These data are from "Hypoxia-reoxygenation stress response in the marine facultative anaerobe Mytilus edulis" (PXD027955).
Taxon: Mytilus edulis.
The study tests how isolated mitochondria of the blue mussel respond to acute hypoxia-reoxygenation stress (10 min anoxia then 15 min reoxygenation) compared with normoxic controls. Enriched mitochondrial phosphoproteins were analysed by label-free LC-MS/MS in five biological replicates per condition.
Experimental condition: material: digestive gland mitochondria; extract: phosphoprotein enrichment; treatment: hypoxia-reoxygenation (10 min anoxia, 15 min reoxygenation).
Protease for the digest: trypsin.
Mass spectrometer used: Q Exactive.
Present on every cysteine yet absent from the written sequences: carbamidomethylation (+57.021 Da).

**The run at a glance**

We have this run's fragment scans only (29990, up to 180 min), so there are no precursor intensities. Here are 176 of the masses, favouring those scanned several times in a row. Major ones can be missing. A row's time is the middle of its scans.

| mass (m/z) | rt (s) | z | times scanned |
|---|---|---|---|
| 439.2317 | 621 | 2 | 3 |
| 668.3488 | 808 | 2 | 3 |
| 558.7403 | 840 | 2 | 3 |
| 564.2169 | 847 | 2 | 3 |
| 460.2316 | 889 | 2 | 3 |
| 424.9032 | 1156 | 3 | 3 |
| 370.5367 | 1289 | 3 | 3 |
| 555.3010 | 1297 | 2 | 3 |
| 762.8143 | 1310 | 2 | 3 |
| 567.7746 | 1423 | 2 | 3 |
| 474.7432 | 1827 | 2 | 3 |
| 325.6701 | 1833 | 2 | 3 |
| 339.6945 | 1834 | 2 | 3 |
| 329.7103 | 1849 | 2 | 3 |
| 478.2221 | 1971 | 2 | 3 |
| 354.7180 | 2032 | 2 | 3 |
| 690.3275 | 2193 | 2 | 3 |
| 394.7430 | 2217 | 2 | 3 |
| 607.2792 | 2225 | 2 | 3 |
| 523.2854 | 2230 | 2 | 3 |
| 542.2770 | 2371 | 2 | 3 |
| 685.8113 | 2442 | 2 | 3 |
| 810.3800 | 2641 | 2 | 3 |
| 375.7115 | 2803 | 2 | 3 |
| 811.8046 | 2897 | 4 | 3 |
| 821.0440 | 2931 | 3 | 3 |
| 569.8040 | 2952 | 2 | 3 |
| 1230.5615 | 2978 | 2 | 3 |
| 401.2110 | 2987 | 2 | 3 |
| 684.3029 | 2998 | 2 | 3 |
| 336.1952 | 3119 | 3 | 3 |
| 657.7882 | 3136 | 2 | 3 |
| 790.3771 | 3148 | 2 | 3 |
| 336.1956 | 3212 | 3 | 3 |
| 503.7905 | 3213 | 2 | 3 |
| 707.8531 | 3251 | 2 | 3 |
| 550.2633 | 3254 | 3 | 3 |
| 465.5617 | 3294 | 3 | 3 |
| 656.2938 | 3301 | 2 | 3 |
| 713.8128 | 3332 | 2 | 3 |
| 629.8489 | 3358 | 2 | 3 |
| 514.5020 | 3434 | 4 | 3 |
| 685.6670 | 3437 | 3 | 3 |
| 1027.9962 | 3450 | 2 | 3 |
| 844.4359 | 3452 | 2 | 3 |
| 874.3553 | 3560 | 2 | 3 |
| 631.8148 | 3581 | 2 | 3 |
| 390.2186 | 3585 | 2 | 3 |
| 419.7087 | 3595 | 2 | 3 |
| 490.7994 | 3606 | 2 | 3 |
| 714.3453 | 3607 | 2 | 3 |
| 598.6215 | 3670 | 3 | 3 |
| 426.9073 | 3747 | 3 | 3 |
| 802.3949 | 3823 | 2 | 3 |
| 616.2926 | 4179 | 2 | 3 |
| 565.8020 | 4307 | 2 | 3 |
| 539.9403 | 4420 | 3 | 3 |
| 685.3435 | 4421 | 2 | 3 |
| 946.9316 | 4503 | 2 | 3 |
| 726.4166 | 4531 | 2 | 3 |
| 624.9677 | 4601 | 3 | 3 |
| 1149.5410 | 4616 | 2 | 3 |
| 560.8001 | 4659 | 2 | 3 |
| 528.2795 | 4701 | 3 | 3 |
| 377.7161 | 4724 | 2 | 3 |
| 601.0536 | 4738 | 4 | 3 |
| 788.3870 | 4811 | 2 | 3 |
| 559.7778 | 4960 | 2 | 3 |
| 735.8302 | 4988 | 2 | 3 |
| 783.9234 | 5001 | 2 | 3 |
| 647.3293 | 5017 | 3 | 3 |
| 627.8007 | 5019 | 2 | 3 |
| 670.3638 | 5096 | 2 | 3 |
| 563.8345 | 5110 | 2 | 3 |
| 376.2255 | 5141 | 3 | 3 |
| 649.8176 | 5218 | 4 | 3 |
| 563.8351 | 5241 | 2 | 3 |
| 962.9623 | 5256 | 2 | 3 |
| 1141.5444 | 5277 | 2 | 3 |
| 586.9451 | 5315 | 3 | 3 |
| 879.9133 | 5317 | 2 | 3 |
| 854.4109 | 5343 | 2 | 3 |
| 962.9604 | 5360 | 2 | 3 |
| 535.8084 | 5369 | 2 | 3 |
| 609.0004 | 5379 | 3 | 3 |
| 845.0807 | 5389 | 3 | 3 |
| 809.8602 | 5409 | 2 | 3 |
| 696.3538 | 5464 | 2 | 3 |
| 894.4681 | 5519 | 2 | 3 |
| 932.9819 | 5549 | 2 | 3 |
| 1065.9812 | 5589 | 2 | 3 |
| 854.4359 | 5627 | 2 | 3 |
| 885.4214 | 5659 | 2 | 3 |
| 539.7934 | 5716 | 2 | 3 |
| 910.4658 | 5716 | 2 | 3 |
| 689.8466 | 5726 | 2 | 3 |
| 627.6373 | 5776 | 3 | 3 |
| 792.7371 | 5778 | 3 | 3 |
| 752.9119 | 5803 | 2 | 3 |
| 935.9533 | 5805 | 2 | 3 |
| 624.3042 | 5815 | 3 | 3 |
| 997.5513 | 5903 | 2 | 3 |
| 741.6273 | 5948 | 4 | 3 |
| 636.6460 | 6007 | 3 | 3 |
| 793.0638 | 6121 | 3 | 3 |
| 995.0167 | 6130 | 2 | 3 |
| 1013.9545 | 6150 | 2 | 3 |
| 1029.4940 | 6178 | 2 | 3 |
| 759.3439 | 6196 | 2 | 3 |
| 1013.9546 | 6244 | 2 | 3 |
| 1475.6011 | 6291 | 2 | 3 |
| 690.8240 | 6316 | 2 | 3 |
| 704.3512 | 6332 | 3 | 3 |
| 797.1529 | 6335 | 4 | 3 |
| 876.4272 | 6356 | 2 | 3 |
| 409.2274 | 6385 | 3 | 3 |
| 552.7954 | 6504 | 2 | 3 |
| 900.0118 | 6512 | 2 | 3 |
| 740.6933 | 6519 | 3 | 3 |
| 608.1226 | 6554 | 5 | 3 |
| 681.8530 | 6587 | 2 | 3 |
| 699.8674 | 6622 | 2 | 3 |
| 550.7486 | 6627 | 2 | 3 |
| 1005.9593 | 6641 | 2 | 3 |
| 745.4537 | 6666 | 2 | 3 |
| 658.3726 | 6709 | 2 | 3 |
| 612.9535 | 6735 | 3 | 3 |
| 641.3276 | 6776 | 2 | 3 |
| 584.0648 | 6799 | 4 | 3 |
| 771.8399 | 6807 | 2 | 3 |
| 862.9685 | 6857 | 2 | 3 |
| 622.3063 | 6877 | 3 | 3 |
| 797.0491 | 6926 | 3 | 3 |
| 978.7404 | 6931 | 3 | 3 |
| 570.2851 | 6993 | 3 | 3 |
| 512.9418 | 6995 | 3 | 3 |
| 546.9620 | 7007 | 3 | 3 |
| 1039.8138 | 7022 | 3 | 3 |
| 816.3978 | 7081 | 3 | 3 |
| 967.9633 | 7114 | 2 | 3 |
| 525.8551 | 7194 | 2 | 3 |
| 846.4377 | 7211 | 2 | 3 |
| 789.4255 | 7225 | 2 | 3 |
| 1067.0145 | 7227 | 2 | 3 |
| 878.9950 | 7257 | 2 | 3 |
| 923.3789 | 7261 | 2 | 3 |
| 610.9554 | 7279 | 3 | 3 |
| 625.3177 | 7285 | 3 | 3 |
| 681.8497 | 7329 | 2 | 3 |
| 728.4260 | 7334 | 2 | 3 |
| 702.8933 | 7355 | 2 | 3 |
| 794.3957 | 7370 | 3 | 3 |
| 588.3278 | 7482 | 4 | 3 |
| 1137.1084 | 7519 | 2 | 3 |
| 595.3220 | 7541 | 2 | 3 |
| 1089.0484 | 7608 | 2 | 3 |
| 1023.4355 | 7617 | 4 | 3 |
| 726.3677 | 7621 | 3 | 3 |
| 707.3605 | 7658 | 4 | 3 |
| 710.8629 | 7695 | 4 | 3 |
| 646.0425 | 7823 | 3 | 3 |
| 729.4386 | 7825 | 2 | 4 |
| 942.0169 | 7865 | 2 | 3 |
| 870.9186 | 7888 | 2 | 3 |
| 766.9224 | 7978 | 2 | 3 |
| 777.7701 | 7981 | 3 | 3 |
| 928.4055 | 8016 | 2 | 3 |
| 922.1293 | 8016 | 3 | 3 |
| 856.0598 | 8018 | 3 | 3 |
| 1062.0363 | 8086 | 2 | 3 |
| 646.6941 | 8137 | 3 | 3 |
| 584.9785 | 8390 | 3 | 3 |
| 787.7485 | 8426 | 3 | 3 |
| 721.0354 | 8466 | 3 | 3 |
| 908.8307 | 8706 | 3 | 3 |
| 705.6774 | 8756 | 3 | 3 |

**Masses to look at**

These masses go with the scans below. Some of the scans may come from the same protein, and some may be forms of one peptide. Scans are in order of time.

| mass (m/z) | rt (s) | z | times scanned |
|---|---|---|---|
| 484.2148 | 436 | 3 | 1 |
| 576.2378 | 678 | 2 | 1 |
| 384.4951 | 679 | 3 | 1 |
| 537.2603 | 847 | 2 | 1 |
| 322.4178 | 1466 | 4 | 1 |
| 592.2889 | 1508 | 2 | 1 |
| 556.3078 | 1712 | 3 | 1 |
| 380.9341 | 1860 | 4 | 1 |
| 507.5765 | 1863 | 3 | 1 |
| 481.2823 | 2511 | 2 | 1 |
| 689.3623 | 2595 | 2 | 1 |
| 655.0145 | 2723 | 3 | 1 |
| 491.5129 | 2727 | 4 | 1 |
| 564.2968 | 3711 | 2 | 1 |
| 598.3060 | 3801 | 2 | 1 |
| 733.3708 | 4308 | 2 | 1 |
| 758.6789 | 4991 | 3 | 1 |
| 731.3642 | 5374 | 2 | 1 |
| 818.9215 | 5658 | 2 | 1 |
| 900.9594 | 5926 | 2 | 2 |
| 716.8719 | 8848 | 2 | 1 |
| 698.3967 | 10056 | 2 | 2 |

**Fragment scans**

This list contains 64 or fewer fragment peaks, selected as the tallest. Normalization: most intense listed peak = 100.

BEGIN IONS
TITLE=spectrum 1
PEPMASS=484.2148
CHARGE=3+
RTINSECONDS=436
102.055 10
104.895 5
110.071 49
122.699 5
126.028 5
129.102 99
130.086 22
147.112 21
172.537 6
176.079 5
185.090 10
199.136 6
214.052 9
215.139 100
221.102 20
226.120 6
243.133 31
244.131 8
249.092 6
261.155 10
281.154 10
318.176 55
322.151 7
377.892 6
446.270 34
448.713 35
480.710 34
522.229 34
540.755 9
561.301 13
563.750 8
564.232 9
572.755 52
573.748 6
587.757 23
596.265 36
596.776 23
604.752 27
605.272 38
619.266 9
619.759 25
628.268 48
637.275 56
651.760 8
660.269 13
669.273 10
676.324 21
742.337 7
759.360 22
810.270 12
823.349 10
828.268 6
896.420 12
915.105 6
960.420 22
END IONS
Fragment matches: y1 at 147.112 | y2 at 261.155 | y3 at 318.176 | y4 at 446.270 | y5 at 561.301 | y5^2 at 281.154 | y6 at 676.324 | y8 at 960.420 | y8^2 at 480.710 | y10^2 at 604.752 | y11^2 at 669.273 | b2 at 243.133 | b5 at 628.268 | y1-H2O at 129.102 | y1-NH3 at 130.086 | y2-NH3 at 244.131 | y7-CH4SO at 759.360 | y8-CH4SO at 896.420 | y8-CH4SO^2 at 448.713 | y10-CH4SO^2 at 572.755 | y11-CH4SO^2 at 637.275 | y11-H2O^2 at 660.269 | a2 at 215.139 | Imm-E at 102.055 | Imm-H at 110.071
Candidate peptides:
#1 IETM[Oxidation]HM[Oxidation]DDKGNK (firm, 99%)

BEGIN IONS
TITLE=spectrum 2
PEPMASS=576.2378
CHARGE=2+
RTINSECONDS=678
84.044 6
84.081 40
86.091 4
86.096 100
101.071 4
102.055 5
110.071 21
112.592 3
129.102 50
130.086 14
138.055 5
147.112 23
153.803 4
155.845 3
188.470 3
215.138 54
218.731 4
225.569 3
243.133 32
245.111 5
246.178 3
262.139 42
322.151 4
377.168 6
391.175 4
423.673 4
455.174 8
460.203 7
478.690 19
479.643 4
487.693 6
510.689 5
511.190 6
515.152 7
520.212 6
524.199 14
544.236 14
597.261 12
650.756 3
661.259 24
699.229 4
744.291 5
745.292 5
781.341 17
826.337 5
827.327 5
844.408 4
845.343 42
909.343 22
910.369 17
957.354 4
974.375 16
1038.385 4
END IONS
Relative to scan 1, the neutral mass is about 299.16 Da lighter. Recurring here: that scan's b2 and y1. Moved by the same mass, divided by the ion's charge: scan 1's y5 to 262.139 (y2 here), y6 to 377.168 (y3 here), y8 to 661.259 (y5 here), y10^2 to 455.174 (y7^2 here).
Fragment matches: y1 at 147.112 | y2 at 262.139 | y3 at 377.168 | y4 at 524.199 | y5 at 661.259 | y7 at 909.343 | y7^2 at 455.174 | y8 at 1038.385 | b2 at 243.133 | y1-H2O at 129.102 | y1-NH3 at 130.086 | y2-NH3 at 245.111 | y4-CH4SO at 460.203 | y5-CH4SO at 597.261 | y6-CH4SO at 744.291 | y7-CH4SO at 845.343 | y8-H2O^2 at 510.689 | b7-CH4SO at 826.337 | a2 at 215.138 | parent-CH4SO^2 at 544.236 | internal-HM[Oxidation]DD at 515.152 | Imm-E-H2O at 84.044 | Imm-K-NH3 at 84.081 | Imm-L/I at 86.096 | Imm-E at 102.055 | Imm-H at 110.071 | y8-H2O^2 13C at 511.190
Candidate peptides:
#1 IETM[Oxidation]HM[Oxidation]DDK (firm, 99%)

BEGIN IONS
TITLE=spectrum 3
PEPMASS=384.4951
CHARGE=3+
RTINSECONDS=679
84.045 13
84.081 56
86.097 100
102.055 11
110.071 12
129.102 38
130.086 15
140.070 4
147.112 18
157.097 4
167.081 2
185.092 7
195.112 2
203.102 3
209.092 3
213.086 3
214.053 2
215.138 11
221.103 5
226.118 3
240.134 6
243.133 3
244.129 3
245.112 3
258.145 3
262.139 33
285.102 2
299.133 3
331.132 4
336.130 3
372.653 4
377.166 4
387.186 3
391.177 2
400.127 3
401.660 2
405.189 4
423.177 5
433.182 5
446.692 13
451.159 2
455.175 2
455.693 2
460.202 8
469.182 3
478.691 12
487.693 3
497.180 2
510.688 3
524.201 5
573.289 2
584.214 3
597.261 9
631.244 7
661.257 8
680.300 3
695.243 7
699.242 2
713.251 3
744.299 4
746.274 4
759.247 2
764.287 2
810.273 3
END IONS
Same neutral mass as scan 2, in a different charge state and at about the same time. Shared peaks include scan 2's b2, y1, y2, y3, y4, y5 and y7^2.
Fragment matches: y1 at 147.112 | y2 at 262.139 | y3 at 377.166 | y4 at 524.201 | y5 at 661.257 | y5^2 at 331.132 | y7^2 at 455.175 | b2 at 243.133 | y1-H2O at 129.102 | y1-NH3 at 130.086 | y2-H2O at 244.129 | y2-NH3 at 245.112 | y4-CH4SO at 460.202 | y5-CH4SO at 597.261 | y5-CH4SO^2 at 299.133 | y6-CH4SO at 744.299 | y7-CH4SO^2 at 423.177 | y8-H2O^2 at 510.688 | a2 at 215.138 | internal-M[Oxidation]H at 285.102 | internal-HM[Oxidation]D at 400.127 | Imm-E-H2O at 84.045 | Imm-K-NH3 at 84.081 | Imm-L/I at 86.097 | Imm-E at 102.055 | Imm-H at 110.071
Candidate peptides:
#1 IETM[Oxidation]HM[Oxidation]DDK (firm, 99%)

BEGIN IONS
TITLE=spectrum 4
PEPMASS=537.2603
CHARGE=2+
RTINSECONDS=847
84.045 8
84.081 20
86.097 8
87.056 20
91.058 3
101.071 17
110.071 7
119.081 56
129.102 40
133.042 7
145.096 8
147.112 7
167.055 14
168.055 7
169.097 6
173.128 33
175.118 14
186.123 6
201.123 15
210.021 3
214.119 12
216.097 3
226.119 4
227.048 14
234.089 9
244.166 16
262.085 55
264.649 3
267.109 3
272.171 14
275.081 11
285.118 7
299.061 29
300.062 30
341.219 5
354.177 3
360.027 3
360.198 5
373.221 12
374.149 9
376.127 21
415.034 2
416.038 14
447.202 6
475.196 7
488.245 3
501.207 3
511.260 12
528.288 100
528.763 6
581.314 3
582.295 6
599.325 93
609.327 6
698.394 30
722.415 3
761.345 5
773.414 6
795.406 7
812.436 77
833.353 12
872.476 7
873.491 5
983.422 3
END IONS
Fragment matches: y1 at 175.118 | y3 at 360.198 | y5 at 528.288 | y5^2 at 264.649 | y6 at 599.325 | y7 at 698.394 | y8 at 812.436 | b2 at 262.085 | b3 at 376.127 | b4 at 475.196 | y5-NH3 at 511.260 | y6-NH3 at 582.295 | y8-NH3 at 795.406 | a2 at 234.089 | a4 at 447.202 | internal-AP at 169.097 | internal-NV-CO at 186.123 | internal-NV at 214.119 | internal-PAG at 226.119 | internal-CN at 275.081 | internal-PAGQ at 354.177 | internal-CNV at 374.149 | Imm-Q-NH3 at 84.045 | Imm-N at 87.056 | Imm-Q at 101.071 | Imm-C(cam) at 133.042
Candidate peptides:
#1 TCNVAPAGQR (firm, 99%)

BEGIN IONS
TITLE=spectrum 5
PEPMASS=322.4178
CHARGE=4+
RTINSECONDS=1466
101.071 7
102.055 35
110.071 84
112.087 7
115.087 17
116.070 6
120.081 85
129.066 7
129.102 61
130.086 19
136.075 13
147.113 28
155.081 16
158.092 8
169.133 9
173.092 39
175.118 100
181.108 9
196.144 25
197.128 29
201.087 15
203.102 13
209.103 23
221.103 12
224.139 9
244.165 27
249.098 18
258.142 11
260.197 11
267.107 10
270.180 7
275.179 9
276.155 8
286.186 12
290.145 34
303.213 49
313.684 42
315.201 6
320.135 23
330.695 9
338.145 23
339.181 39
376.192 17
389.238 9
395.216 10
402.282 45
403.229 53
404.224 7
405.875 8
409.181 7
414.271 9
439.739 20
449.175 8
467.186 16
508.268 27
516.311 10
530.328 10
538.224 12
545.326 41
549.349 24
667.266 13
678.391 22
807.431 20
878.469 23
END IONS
Fragment matches: y1 at 175.118 | y2 at 303.213 | y3 at 402.282 | y4 at 549.349 | y4^2 at 275.179 | y5 at 678.391 | y6 at 807.431 | y6^2 at 404.224 | y7 at 878.469 | y7^2 at 439.739 | y8^2 at 508.268 | y8^3 at 339.181 | y10^3 at 405.875 | b4 at 409.181 | y1-NH3 at 158.092 | y2-NH3 at 286.186 | y5-H2O^2 at 330.695 | y6-H2O^2 at 395.216 | a2 at 115.087 | internal-AE-CO at 173.092 | internal-HA-CO at 181.108 | internal-AE at 201.087 | internal-HA at 209.103 | internal-EH-H2O at 249.098 | internal-EH at 267.107 | internal-AEH-H2O at 320.135 | internal-AEH at 338.145 | internal-EHAE at 467.186 | Imm-E at 102.055 | Imm-H at 110.071 | Imm-R-NH3 at 112.087 | Imm-F at 120.081
Candidate peptides:
#1 AAEHAEEFVKR (firm, 99%)

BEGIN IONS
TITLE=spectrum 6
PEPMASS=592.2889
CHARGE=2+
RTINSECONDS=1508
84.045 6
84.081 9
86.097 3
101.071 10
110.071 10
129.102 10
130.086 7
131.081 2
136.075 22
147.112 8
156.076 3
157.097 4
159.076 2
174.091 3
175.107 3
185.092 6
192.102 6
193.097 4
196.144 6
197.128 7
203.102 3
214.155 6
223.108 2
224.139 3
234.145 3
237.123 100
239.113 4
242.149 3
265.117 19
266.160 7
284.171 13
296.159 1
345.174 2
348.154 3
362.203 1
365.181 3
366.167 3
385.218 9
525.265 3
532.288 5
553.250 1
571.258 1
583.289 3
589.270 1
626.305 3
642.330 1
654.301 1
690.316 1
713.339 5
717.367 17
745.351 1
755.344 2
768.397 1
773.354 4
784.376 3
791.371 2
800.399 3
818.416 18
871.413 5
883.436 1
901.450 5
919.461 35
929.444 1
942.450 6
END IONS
Fragment matches: y1 at 147.112 | y2 at 284.171 | y3 at 385.218 | y4 at 532.288 | y6 at 717.367 | y7 at 818.416 | y8 at 919.461 | b2 at 265.117 | b3 at 366.167 | y1-H2O at 129.102 | y1-NH3 at 130.086 | y2-H2O at 266.160 | y5-H2O at 642.330 | y7-H2O at 800.399 | y8-H2O at 901.450 | b3-H2O at 348.154 | a2 at 237.123 | parent-H2O^2 at 583.289 | internal-TG-CO at 131.081 | internal-TG at 159.076 | internal-TT-CO at 175.107 | internal-TT-H2O at 185.092 | internal-TT at 203.102 | internal-TH at 239.113 | Imm-Q-NH3 at 84.045 | Imm-K-NH3 at 84.081 | Imm-Q at 101.071 | Imm-H at 110.071 | Imm-Y at 136.075
Candidate peptides:
#1 TYTTGQFTHK (firm, 99%)
Likely also present: QLASASTYQSK (2+, m/z 592.30): y2 at 234.145 | b2 at 242.149 | y3 at 362.203 | y4 at 525.265 | y8 at 871.413 | y9 at 942.450

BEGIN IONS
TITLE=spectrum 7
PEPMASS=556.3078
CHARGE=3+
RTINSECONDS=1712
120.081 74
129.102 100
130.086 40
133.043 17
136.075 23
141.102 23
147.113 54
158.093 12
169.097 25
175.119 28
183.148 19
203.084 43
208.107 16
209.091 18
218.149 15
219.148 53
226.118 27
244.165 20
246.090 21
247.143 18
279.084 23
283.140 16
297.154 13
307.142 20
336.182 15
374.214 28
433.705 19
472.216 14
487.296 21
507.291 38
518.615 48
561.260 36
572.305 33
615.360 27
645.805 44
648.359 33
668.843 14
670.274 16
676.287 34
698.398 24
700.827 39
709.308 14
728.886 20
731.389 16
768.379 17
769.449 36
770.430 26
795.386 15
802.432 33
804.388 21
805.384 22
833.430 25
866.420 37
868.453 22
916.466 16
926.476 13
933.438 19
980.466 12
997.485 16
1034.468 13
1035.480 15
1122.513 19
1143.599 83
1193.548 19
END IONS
Fragment matches: y1 at 147.113 | y2 at 218.149 | y10 at 1143.599 | y10^2 at 572.305 | y13^2 at 728.886 | y14^3 at 518.615 | y1-H2O at 129.102 | y1-NH3 at 130.086 | b5-NH3 at 507.291 | a2 at 183.148
Candidate peptides:
#1 LPANKPIEDRDTVAK (good, 90%)
Likely also present: M[Oxidation]MAM[Oxidation]QIAGAR (2+, m/z 556.25): y1 at 175.119 | b2 at 279.084 | y4 at 374.214 | y5 at 487.296 | y6 at 615.360 | y8 at 833.430

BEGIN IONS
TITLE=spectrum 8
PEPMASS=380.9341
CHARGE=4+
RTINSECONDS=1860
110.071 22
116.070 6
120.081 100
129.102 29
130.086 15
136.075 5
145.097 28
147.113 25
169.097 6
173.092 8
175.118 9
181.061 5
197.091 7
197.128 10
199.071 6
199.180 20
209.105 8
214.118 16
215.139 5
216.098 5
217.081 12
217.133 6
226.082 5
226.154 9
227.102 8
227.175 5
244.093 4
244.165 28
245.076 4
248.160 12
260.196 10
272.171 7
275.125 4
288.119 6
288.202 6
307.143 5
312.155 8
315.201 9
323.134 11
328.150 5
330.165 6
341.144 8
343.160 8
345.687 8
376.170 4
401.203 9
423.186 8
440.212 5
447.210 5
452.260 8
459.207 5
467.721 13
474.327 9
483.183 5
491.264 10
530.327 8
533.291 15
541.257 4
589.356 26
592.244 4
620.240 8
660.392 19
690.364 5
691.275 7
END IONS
Fragment matches: y1 at 147.113 | y2 at 244.165 | y3 at 315.201 | y4 at 452.260 | y6 at 690.364 | y6^2 at 345.687 | y8^2 at 467.721 | y9^2 at 541.257 | b2 at 214.118 | b3 at 343.160 | b4 at 440.212 | y1-H2O at 129.102 | y1-NH3 at 130.086 | y2-H2O at 226.154 | y7-H2O^2 at 401.203 | y8-NH3^2 at 459.207 | b2-NH3 at 197.091 | b4-NH3 at 423.186 | internal-AP at 169.097 | internal-HA at 209.105 | internal-NE-CO at 216.098 | internal-DE-CO at 217.081 | internal-NE-H2O at 226.082 | internal-EP at 227.102 | internal-NE at 244.093 | internal-DE at 245.076 | internal-HH at 275.125 | internal-NEP-H2O at 323.134 | internal-NEP at 341.144 | internal-THH at 376.170 | internal-THHA at 447.210 | internal-DETH at 483.183 | Imm-H at 110.071 | Imm-F at 120.081
Candidate peptides:
#1 VNEPFDETHHAPK (firm, 99%)

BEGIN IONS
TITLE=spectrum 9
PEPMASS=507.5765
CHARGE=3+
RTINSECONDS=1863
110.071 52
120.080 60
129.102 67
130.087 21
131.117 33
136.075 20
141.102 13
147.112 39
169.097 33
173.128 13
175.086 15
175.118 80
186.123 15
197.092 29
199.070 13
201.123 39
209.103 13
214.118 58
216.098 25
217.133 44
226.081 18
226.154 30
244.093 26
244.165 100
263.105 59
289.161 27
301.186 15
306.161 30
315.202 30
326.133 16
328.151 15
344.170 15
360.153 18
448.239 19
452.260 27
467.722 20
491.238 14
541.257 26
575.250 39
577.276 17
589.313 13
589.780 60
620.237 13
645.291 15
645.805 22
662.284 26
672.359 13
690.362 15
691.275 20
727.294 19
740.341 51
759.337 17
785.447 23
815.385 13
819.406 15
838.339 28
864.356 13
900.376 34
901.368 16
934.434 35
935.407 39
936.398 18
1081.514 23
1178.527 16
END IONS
Same neutral mass as scan 8, in a different charge state and at about the same time. Recurring here: that scan's b2, y1, y2, y3, y4, y6, y8^2 and y9^2.
Fragment matches: y1 at 147.112 | y2 at 244.165 | y3 at 315.202 | y4 at 452.260 | y5 at 589.313 | y6 at 690.362 | y7 at 819.406 | y8 at 934.434 | y8^2 at 467.722 | y9^2 at 541.257 | y10^2 at 589.780 | b2 at 214.118 | y1-H2O at 129.102 | y1-NH3 at 130.087 | y2-H2O at 226.154 | y6-H2O at 672.359 | y11-H2O^2 at 645.291 | b2-NH3 at 197.092 | b3-NH3 at 326.133 | a2 at 186.123 | internal-PFD at 360.153 | Imm-H at 110.071 | Imm-F at 120.080
Candidate peptides:
#1 VNEPFDETHHAPK (firm, 99%)

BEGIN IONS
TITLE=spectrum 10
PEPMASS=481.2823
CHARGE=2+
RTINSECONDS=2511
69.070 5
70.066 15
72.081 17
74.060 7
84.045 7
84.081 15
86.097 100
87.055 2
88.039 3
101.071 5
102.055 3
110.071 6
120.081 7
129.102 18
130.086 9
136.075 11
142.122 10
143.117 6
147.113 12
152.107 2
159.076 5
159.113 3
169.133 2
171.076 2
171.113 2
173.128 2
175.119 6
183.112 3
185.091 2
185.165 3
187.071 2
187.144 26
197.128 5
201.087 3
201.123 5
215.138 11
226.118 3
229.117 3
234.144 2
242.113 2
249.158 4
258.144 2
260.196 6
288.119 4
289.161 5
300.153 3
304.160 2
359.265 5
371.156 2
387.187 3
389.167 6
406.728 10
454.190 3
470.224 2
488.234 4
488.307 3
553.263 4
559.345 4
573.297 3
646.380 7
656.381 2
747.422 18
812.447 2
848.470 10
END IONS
Fragment matches: y1 at 147.113 | y2 at 260.196 | y3 at 359.265 | y4 at 488.307 | y5 at 559.345 | y6 at 646.380 | y7 at 747.422 | y8 at 848.470 | b2 at 215.138 | y1-H2O at 129.102 | y1-NH3 at 130.086 | b2-H2O at 197.128 | a2 at 187.144 | internal-SA at 159.076 | internal-AE at 201.087 | internal-EV-CO at 201.123 | internal-EV at 229.117 | internal-SAE at 288.119 | internal-AEV at 300.153 | internal-SAEV at 387.187 | internal-TSAE at 389.167 | Imm-V at 72.081 | Imm-T at 74.060 | Imm-E-H2O at 84.045 | Imm-K-NH3 at 84.081 | Imm-L/I at 86.097 | Imm-E at 102.055
Candidate peptides:
#1 ITTSAEVLK (firm, 99%)

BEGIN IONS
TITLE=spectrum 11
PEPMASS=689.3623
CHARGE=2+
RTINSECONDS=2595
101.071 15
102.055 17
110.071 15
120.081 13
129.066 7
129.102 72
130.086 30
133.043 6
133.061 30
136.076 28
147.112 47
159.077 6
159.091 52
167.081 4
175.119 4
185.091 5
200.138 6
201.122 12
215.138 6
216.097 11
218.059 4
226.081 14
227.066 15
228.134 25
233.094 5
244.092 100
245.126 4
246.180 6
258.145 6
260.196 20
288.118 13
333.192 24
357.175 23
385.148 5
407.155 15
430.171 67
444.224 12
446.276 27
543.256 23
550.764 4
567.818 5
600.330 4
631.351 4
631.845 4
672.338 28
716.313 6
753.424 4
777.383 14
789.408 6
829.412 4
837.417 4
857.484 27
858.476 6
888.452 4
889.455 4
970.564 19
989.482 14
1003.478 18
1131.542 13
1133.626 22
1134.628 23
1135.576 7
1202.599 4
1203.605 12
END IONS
Fragment matches: y1 at 147.112 | y2 at 246.180 | y5 at 600.330 | y7 at 857.484 | y8 at 970.564 | y9 at 1133.626 | y10^2 at 631.351 | b2 at 244.092 | b3 at 407.155 | b6 at 777.383 | b8 at 1003.478 | b9 at 1131.542 | y1-H2O at 129.102 | y1-NH3 at 130.086 | b2-H2O at 226.081 | b2-NH3 at 227.066 | a2 at 216.097 | internal-EQV at 357.175 | Imm-Q at 101.071 | Imm-E at 102.055 | Imm-Y at 136.076 | y9 13C at 1134.628
Candidate peptides:
#1 DQYITRPEQVK at M+1 (firm, 99%)

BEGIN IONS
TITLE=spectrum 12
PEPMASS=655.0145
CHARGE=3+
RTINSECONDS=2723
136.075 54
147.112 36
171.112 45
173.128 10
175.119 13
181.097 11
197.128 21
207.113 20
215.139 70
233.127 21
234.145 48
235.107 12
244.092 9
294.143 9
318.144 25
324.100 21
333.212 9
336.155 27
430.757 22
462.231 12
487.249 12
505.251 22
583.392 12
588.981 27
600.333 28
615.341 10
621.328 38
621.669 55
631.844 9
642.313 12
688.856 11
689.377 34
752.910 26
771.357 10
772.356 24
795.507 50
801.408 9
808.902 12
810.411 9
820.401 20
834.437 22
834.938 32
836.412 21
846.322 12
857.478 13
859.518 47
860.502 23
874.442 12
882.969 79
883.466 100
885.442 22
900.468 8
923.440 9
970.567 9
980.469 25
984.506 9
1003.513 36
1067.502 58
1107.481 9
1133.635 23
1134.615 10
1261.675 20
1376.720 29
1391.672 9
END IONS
Fragment matches: y1 at 147.112 | y5 at 600.333 | y7 at 857.478 | y8 at 970.567 | y9 at 1133.635 | y10 at 1261.675 | y11 at 1376.720 | y11^2 at 688.856 | y12^2 at 752.910 | y13^2 at 834.437 | y14^2 at 882.969 | y14^3 at 588.981 | y15^3 at 621.328 | y14-NH3^2 at 874.442 | b2-H2O at 181.097 | b15-NH3^2 at 900.468 | a2 at 171.112 | Imm-Y at 136.075 | y13^2 13C at 834.938 | y14^2 13C at 883.466
Candidate peptides:
#1 TPPYKDQYITRPEQVK (firm, 99%)

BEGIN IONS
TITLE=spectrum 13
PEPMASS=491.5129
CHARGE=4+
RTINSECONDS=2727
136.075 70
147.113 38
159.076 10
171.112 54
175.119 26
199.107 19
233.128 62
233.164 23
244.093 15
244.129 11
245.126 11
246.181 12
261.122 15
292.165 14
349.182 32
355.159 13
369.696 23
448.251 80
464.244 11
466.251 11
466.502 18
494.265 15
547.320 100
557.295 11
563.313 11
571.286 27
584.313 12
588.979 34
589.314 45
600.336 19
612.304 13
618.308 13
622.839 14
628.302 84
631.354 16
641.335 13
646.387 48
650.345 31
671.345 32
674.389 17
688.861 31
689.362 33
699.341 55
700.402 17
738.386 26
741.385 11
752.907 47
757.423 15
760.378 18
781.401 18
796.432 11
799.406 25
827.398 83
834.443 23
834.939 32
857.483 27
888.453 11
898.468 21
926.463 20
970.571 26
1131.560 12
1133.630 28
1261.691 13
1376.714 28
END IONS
The same neutral mass as scan 12, in a different charge state and at about the same time. The peaks in common include that scan's y8, y9, y10, y11, y11^2, y12^2, y13^2 and y14^3.
Fragment matches: y1 at 147.113 | y2 at 246.181 | y5 at 600.336 | y7 at 857.483 | y8 at 970.571 | y9 at 1133.630 | y10 at 1261.691 | y10^2 at 631.354 | y11 at 1376.714 | y11^2 at 688.861 | y12^2 at 752.907 | y13^2 at 834.443 | y14^3 at 588.979 | y15^4 at 466.251 | b2 at 199.107 | y10-NH3^2 at 622.839 | a2 at 171.112 | internal-PEQ at 355.159 | Imm-Y at 136.075 | y15^4 13C at 466.502 | y14^3 13C at 589.314 | y11^2 13C at 689.362 | y13^2 13C at 834.939
Candidate peptides:
#1 TPPYKDQYITRPEQVK (firm, 99%)

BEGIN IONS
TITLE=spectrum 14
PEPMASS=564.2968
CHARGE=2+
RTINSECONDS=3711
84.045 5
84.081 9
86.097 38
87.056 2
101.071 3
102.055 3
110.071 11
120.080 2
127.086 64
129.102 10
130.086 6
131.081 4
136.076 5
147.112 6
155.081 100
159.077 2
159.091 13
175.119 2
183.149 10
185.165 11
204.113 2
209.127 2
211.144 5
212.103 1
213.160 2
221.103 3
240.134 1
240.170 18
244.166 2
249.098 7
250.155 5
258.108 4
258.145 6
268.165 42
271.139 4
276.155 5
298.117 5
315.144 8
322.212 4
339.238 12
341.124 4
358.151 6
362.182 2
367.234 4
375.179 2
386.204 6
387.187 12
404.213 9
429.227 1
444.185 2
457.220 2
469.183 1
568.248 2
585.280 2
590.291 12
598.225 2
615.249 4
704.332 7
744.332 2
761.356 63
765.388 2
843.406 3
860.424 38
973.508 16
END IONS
Fragment matches: y1 at 147.112 | y2 at 276.155 | y3 at 404.213 | y4 at 590.291 | y5 at 704.332 | y6 at 761.356 | y7 at 860.424 | y8 at 973.508 | b2 at 155.081 | b3 at 268.165 | b4 at 367.234 | y1-H2O at 129.102 | y1-NH3 at 130.086 | y2-H2O at 258.145 | y3-H2O at 386.204 | y3-NH3 at 387.187 | y6-NH3 at 744.332 | b3-H2O at 250.155 | a2 at 127.086 | a3 at 240.170 | a4 at 339.238 | internal-PL-CO at 183.149 | internal-LV-CO at 185.165 | internal-PL at 211.144 | internal-LV at 213.160 | internal-QE at 258.108 | internal-VGN at 271.139 | internal-WQ at 315.144 | internal-GNW at 358.151 | internal-WQE at 444.185 | internal-VGNW at 457.220 | Imm-E-H2O at 84.045 | Imm-K-NH3 at 84.081 | Imm-L/I at 86.097 | Imm-N at 87.056 | Imm-Q at 101.071 | Imm-E at 102.055 | Imm-W at 159.091
Candidate peptides:
#1 GPLVGNWQEK (firm, 99%)

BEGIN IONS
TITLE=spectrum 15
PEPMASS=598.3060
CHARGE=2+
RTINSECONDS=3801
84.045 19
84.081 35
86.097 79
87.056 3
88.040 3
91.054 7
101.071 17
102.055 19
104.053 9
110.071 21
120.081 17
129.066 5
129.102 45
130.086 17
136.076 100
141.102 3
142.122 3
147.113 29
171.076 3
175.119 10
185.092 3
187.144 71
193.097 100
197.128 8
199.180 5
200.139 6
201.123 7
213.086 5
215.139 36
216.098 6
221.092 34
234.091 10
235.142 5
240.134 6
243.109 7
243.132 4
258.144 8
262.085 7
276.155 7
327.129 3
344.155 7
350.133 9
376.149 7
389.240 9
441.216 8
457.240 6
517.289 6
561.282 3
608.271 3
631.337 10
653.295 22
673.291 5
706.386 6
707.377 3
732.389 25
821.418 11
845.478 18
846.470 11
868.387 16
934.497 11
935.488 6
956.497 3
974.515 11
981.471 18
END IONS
Fragment matches: y1 at 147.113 | y3 at 441.216 | y5 at 653.295 | y7 at 868.387 | y8 at 981.471 | b2 at 215.139 | y1-H2O at 129.102 | y1-NH3 at 130.086 | b2-H2O at 197.128 | a2 at 187.144 | internal-PD-CO at 185.092 | internal-PD at 213.086 | internal-TN at 216.098 | internal-NPD at 327.129 | internal-PDY at 376.149 | Imm-K-NH3 at 84.081 | Imm-L/I at 86.097 | Imm-N at 87.056 | Imm-D at 88.040 | Imm-M at 104.053 | Imm-Y at 136.076
Candidate peptides:
#1 TIITNPDYMK (firm, 99%)

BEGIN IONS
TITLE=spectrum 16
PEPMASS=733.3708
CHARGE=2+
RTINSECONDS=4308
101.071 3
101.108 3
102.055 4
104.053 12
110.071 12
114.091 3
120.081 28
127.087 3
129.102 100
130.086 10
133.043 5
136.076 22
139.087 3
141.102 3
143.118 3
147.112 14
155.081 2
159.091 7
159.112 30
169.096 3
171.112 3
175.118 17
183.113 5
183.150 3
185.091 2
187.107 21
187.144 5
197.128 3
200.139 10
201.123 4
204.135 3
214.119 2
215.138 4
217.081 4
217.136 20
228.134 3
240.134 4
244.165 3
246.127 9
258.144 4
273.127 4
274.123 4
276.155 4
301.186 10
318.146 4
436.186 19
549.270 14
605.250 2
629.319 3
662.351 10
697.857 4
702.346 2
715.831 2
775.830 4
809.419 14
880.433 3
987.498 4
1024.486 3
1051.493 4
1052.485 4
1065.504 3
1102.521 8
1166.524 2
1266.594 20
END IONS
Fragment matches: y1 at 147.112 | y2 at 276.155 | y3 at 436.186 | y4 at 549.270 | y5 at 662.351 | y6 at 809.419 | y11 at 1266.594 | y12^2 at 697.857 | b2 at 200.139 | y1-H2O at 129.102 | y1-NH3 at 130.086 | y2-H2O at 258.144 | b2-NH3 at 183.113 | b3-NH3 at 240.134 | Imm-K at 101.108 | Imm-E at 102.055 | Imm-F at 120.081 | Imm-C(cam) at 133.043
Candidate peptides:
#1 AKGGDEVFLLCEK (firm, 99%)

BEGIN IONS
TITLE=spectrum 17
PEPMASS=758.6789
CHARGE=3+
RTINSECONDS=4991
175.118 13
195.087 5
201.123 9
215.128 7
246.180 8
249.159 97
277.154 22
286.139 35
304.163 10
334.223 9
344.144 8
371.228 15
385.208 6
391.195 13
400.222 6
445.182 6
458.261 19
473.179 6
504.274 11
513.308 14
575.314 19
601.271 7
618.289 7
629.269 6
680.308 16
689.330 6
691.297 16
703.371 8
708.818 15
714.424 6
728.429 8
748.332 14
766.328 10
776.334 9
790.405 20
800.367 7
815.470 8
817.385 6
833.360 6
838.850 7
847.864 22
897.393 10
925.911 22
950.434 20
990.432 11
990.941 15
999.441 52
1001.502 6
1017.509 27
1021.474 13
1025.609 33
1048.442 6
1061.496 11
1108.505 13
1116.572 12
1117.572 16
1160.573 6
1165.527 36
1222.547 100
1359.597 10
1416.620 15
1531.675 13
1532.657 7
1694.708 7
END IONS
Fragment matches: y1 at 175.118 | y2 at 304.163 | y3 at 391.195 | y4 at 504.274 | y5 at 575.314 | y6 at 703.371 | y7 at 790.405 | y8 at 950.434 | y9 at 1021.474 | y10 at 1108.505 | y11 at 1165.527 | y12 at 1222.547 | y13 at 1359.597 | y13^2 at 680.308 | y14 at 1416.620 | y14^2 at 708.818 | y15^2 at 766.328 | y16 at 1694.708 | y16^2 at 847.864 | y17^2 at 897.393 | y18^2 at 925.911 | y19^2 at 999.441 | b2 at 277.154 | y16-H2O^2 at 838.850 | y19-H2O^2 at 990.432 | y19-NH3^2 at 990.941 | a2 at 249.159 | internal-GH at 195.087 | internal-LS at 201.123 | internal-SQAL at 400.222 | internal-YDGH at 473.179
Candidate peptides:
#1 YIFGVYDGHGGSACSQALSER (firm, 99%)

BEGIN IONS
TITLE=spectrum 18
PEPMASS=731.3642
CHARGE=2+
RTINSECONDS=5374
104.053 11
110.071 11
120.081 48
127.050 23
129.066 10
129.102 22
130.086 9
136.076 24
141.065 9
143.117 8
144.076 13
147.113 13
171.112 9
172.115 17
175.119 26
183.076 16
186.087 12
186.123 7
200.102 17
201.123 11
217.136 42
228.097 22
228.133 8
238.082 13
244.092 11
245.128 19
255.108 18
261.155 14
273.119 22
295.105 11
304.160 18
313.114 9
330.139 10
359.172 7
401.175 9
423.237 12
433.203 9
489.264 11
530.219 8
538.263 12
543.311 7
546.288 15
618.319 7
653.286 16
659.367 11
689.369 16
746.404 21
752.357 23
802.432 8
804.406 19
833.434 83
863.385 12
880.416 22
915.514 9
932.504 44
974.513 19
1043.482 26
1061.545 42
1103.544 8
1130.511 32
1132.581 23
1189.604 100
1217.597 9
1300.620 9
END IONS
Fragment matches: y1 at 147.113 | y2 at 261.155 | y4 at 489.264 | y7 at 804.406 | y9 at 974.513 | y10 at 1103.544 | y11 at 1217.597 | b2 at 245.128 | b3 at 359.172 | y1-H2O at 129.102 | y1-NH3 at 130.086 | a2 at 217.136 | Imm-M at 104.053
Candidate peptides:
#1 MLNEGIDSLDINK (firm, 99%)

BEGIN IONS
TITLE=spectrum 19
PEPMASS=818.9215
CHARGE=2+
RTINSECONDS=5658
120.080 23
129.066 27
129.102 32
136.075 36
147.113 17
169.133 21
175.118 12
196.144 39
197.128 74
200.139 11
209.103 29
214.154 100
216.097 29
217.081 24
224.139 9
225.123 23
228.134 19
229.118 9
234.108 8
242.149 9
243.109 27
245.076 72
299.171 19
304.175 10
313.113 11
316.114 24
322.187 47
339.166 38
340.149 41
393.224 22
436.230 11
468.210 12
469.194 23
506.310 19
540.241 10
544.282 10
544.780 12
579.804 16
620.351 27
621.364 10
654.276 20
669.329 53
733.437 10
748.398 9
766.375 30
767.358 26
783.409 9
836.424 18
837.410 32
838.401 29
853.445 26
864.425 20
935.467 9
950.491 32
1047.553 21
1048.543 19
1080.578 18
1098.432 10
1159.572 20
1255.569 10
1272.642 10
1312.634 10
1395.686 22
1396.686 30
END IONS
Fragment matches: y2 at 234.108 | y6 at 669.329 | y8 at 853.445 | y10 at 1080.578 | y13 at 1395.686 | b2 at 242.149 | y2-H2O at 216.097 | y2-NH3 at 217.081 | y8-NH3 at 836.424 | b2-H2O at 224.139 | b2-NH3 at 225.123 | b3-H2O at 339.166 | b3-NH3 at 340.149 | b4-H2O at 468.210 | b4-NH3 at 469.194 | b6-NH3 at 654.276 | b7-H2O at 766.375 | b7-NH3 at 767.358 | b8-H2O at 837.410 | b9-H2O at 950.491 | b10-H2O^2 at 544.282 | b11-NH3 at 1159.572 | a2 at 214.154 | internal-NL-CO at 200.139 | internal-HA at 209.103 | internal-NL at 228.134 | internal-ID at 229.118 | internal-NQ at 243.109 | internal-DE at 245.076 | internal-ANL at 299.171 | internal-DEA at 316.114 | internal-AIH at 322.187 | internal-AIHA at 393.224 | internal-HALN at 436.230 | b10-H2O^2 13C at 544.780 | y13 13C at 1396.686
Candidate peptides:
#1 QIDEANLAIHALNQS (good, 90%)

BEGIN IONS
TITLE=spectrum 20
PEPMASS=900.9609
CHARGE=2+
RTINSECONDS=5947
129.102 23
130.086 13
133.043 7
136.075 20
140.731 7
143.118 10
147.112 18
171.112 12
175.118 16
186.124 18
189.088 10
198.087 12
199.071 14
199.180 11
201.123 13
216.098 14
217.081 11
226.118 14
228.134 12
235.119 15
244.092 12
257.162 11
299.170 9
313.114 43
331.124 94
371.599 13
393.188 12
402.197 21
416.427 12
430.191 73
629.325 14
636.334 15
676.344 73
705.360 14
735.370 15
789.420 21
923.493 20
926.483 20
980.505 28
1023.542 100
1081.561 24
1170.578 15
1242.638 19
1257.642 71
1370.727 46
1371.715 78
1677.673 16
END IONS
Fragment matches: y1 at 147.112 | y6 at 676.344 | y7 at 789.420 | y8 at 926.483 | y9 at 1023.542 | y11 at 1257.642 | y11^2 at 629.325 | y12 at 1370.727 | b2 at 217.081 | b3 at 331.124 | b4 at 430.191 | y1-H2O at 129.102 | y1-NH3 at 130.086 | y2-NH3 at 201.123 | b2-H2O at 199.071 | b3-H2O at 313.114 | a2 at 189.088 | a4 at 402.197 | internal-LG-CO at 143.118 | internal-LG at 171.112 | internal-TN-H2O at 198.087 | internal-TN at 216.098 | internal-PH at 235.119 | internal-GIQ at 299.170 | Imm-C(cam) at 133.043
Candidate peptides:
#1 DTNVISFPHLGIQCAK at M+1 (firm, 99%)

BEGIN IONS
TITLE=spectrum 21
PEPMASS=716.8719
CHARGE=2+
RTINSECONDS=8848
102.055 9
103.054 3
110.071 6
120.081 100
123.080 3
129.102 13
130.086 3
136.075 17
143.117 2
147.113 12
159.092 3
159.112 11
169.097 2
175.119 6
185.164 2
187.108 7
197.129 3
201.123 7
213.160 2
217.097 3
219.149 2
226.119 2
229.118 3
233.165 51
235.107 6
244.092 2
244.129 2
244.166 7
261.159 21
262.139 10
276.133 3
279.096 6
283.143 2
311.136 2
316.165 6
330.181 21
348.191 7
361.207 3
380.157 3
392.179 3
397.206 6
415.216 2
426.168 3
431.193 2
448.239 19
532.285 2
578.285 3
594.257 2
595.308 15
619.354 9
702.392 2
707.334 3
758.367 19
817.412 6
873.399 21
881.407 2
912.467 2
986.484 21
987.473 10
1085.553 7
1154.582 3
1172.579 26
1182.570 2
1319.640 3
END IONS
Fragment matches: y1 at 147.113 | y2 at 262.139 | y3 at 361.207 | y4 at 448.239 | y5 at 595.308 | y6 at 758.367 | y7 at 873.399 | y8 at 986.484 | y9 at 1085.553 | y10 at 1172.579 | y11 at 1319.640 | b2 at 261.159 | b3 at 348.191 | y1-H2O at 129.102 | y1-NH3 at 130.086 | y2-H2O at 244.129 | y5-NH3 at 578.285 | y10-H2O at 1154.582 | b3-H2O at 330.181 | a2 at 233.165 | internal-SV-CO at 159.112 | internal-SV-H2O at 169.097 | internal-VL-CO at 185.164 | internal-SV at 187.108 | internal-LD-CO at 201.123 | internal-VL at 213.160 | internal-FS-H2O at 217.097 | internal-LD at 229.118 | internal-FS at 235.107 | internal-DY at 279.096 | internal-YF-CO at 283.143 | internal-YF at 311.136 | internal-LDY at 392.179 | internal-SVLD at 415.216 | internal-DYF at 426.168 | Imm-F at 120.081 | Imm-Y at 136.075
Candidate peptides:
#1 LFSVLDYFSVDK (firm, 99%)

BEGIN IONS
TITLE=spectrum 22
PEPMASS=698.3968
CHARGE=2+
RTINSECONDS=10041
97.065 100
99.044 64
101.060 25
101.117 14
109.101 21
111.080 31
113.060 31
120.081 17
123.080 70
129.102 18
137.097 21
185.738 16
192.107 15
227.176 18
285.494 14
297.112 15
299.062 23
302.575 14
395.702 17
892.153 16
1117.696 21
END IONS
Fragment matches: no ion series assigned
Candidate peptides: none found

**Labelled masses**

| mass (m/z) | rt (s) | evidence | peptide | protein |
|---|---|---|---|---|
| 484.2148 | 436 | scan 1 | IETM[Oxidation]HM[Oxidation]DDKGNK | Phosphatidylinositol transfer protein N-terminal domain-containing protein (A0A8S3R4W8) |
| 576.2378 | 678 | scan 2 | IETM[Oxidation]HM[Oxidation]DDK | Phosphatidylinositol transfer protein N-terminal domain-containing protein (A0A8S3R4W8) |
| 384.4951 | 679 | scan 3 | IETM[Oxidation]HM[Oxidation]DDK | Phosphatidylinositol transfer protein N-terminal domain-containing protein (A0A8S3R4W8) |
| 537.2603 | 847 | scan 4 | TCNVAPAGQR | ADAM17 (A0A8S3VAE9) |
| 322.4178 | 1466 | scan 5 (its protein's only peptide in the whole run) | AAEHAEEFVKR | ADIPOR (A0A8S3URW4) (rests on one peptide) |
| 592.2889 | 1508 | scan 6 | TYTTGQFTHK | Phosphatidylinositol transfer protein N-terminal domain-containing protein (A0A8S3R4W8) |
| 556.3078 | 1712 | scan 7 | LPANKPIEDRDTVAK | PDP (A0A8S3T5M0) |
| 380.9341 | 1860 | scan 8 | VNEPFDETHHAPK | Phosphatidylinositol transfer protein N-terminal domain-containing protein (A0A8S3R4W8) |
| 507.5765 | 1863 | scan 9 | VNEPFDETHHAPK | Phosphatidylinositol transfer protein N-terminal domain-containing protein (A0A8S3R4W8) |
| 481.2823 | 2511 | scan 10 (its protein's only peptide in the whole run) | ITTSAEVLK | VMP1 (A0A8S3QK27) (rests on one peptide) |
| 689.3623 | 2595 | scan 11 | DQYITRPEQVK at M+1 | REL (A0A8S3PVQ6) |
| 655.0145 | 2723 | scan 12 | TPPYKDQYITRPEQVK | REL (A0A8S3PVQ6) |
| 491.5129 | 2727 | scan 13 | TPPYKDQYITRPEQVK | REL (A0A8S3PVQ6) |
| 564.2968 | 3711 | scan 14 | GPLVGNWQEK | Phosphatidylinositol transfer protein N-terminal domain-containing protein (A0A8S3R4W8) |
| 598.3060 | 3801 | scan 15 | TIITNPDYMK | Phosphatidylinositol transfer protein N-terminal domain-containing protein (A0A8S3R4W8) |
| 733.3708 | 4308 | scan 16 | AKGGDEVFLLCEK | REL (A0A8S3PVQ6) |
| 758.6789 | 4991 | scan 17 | YIFGVYDGHGGSACSQALSER | PDP (A0A8S3T5M0) |
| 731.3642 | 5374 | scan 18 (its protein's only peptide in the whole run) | MLNEGIDSLDINK | Peroxiredoxin-like 2C (A0A8S3VG26) (rests on one peptide) |
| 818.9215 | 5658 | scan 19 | QIDEANLAIHALNQS | REL (A0A8S3PVQ6) |
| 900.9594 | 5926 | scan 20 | DTNVISFPHLGIQCAK at M+1 | REL (A0A8S3PVQ6) |
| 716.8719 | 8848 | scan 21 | LFSVLDYFSVDK | ADAM17 (A0A8S3VAE9) |
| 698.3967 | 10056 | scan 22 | unlabelled | - |

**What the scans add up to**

- Scans 1, 2, 3, 6, 8, 9, 14 and 15: 6 peptides of Phosphatidylinositol transfer protein N-terminal domain-containing protein (MEDL_17288, A0A8S3R4W8). These scans cover residues 48-60, 69-78, 114-123, 130-141 and 189-198 of its 286 residues.
- Scans 4 and 21: 2 peptides of ADAM17 (MEDL_63361, A0A8S3VAE9). These scans cover residues 442-451 and 569-580 of its 676 residues.
- Scans 7 and 17: 2 peptides of PDP (MEDL_41789, A0A8S3T5M0). These scans cover residues 71-85 and 94-114 of its 201 residues.
- Scans 11, 12, 13, 16, 19 and 20: 5 peptides of REL (MEDL_2397, A0A8S3PVQ6). These scans cover residues 179-194, 279-291, 333-348 and 583-597 of its 597 residues.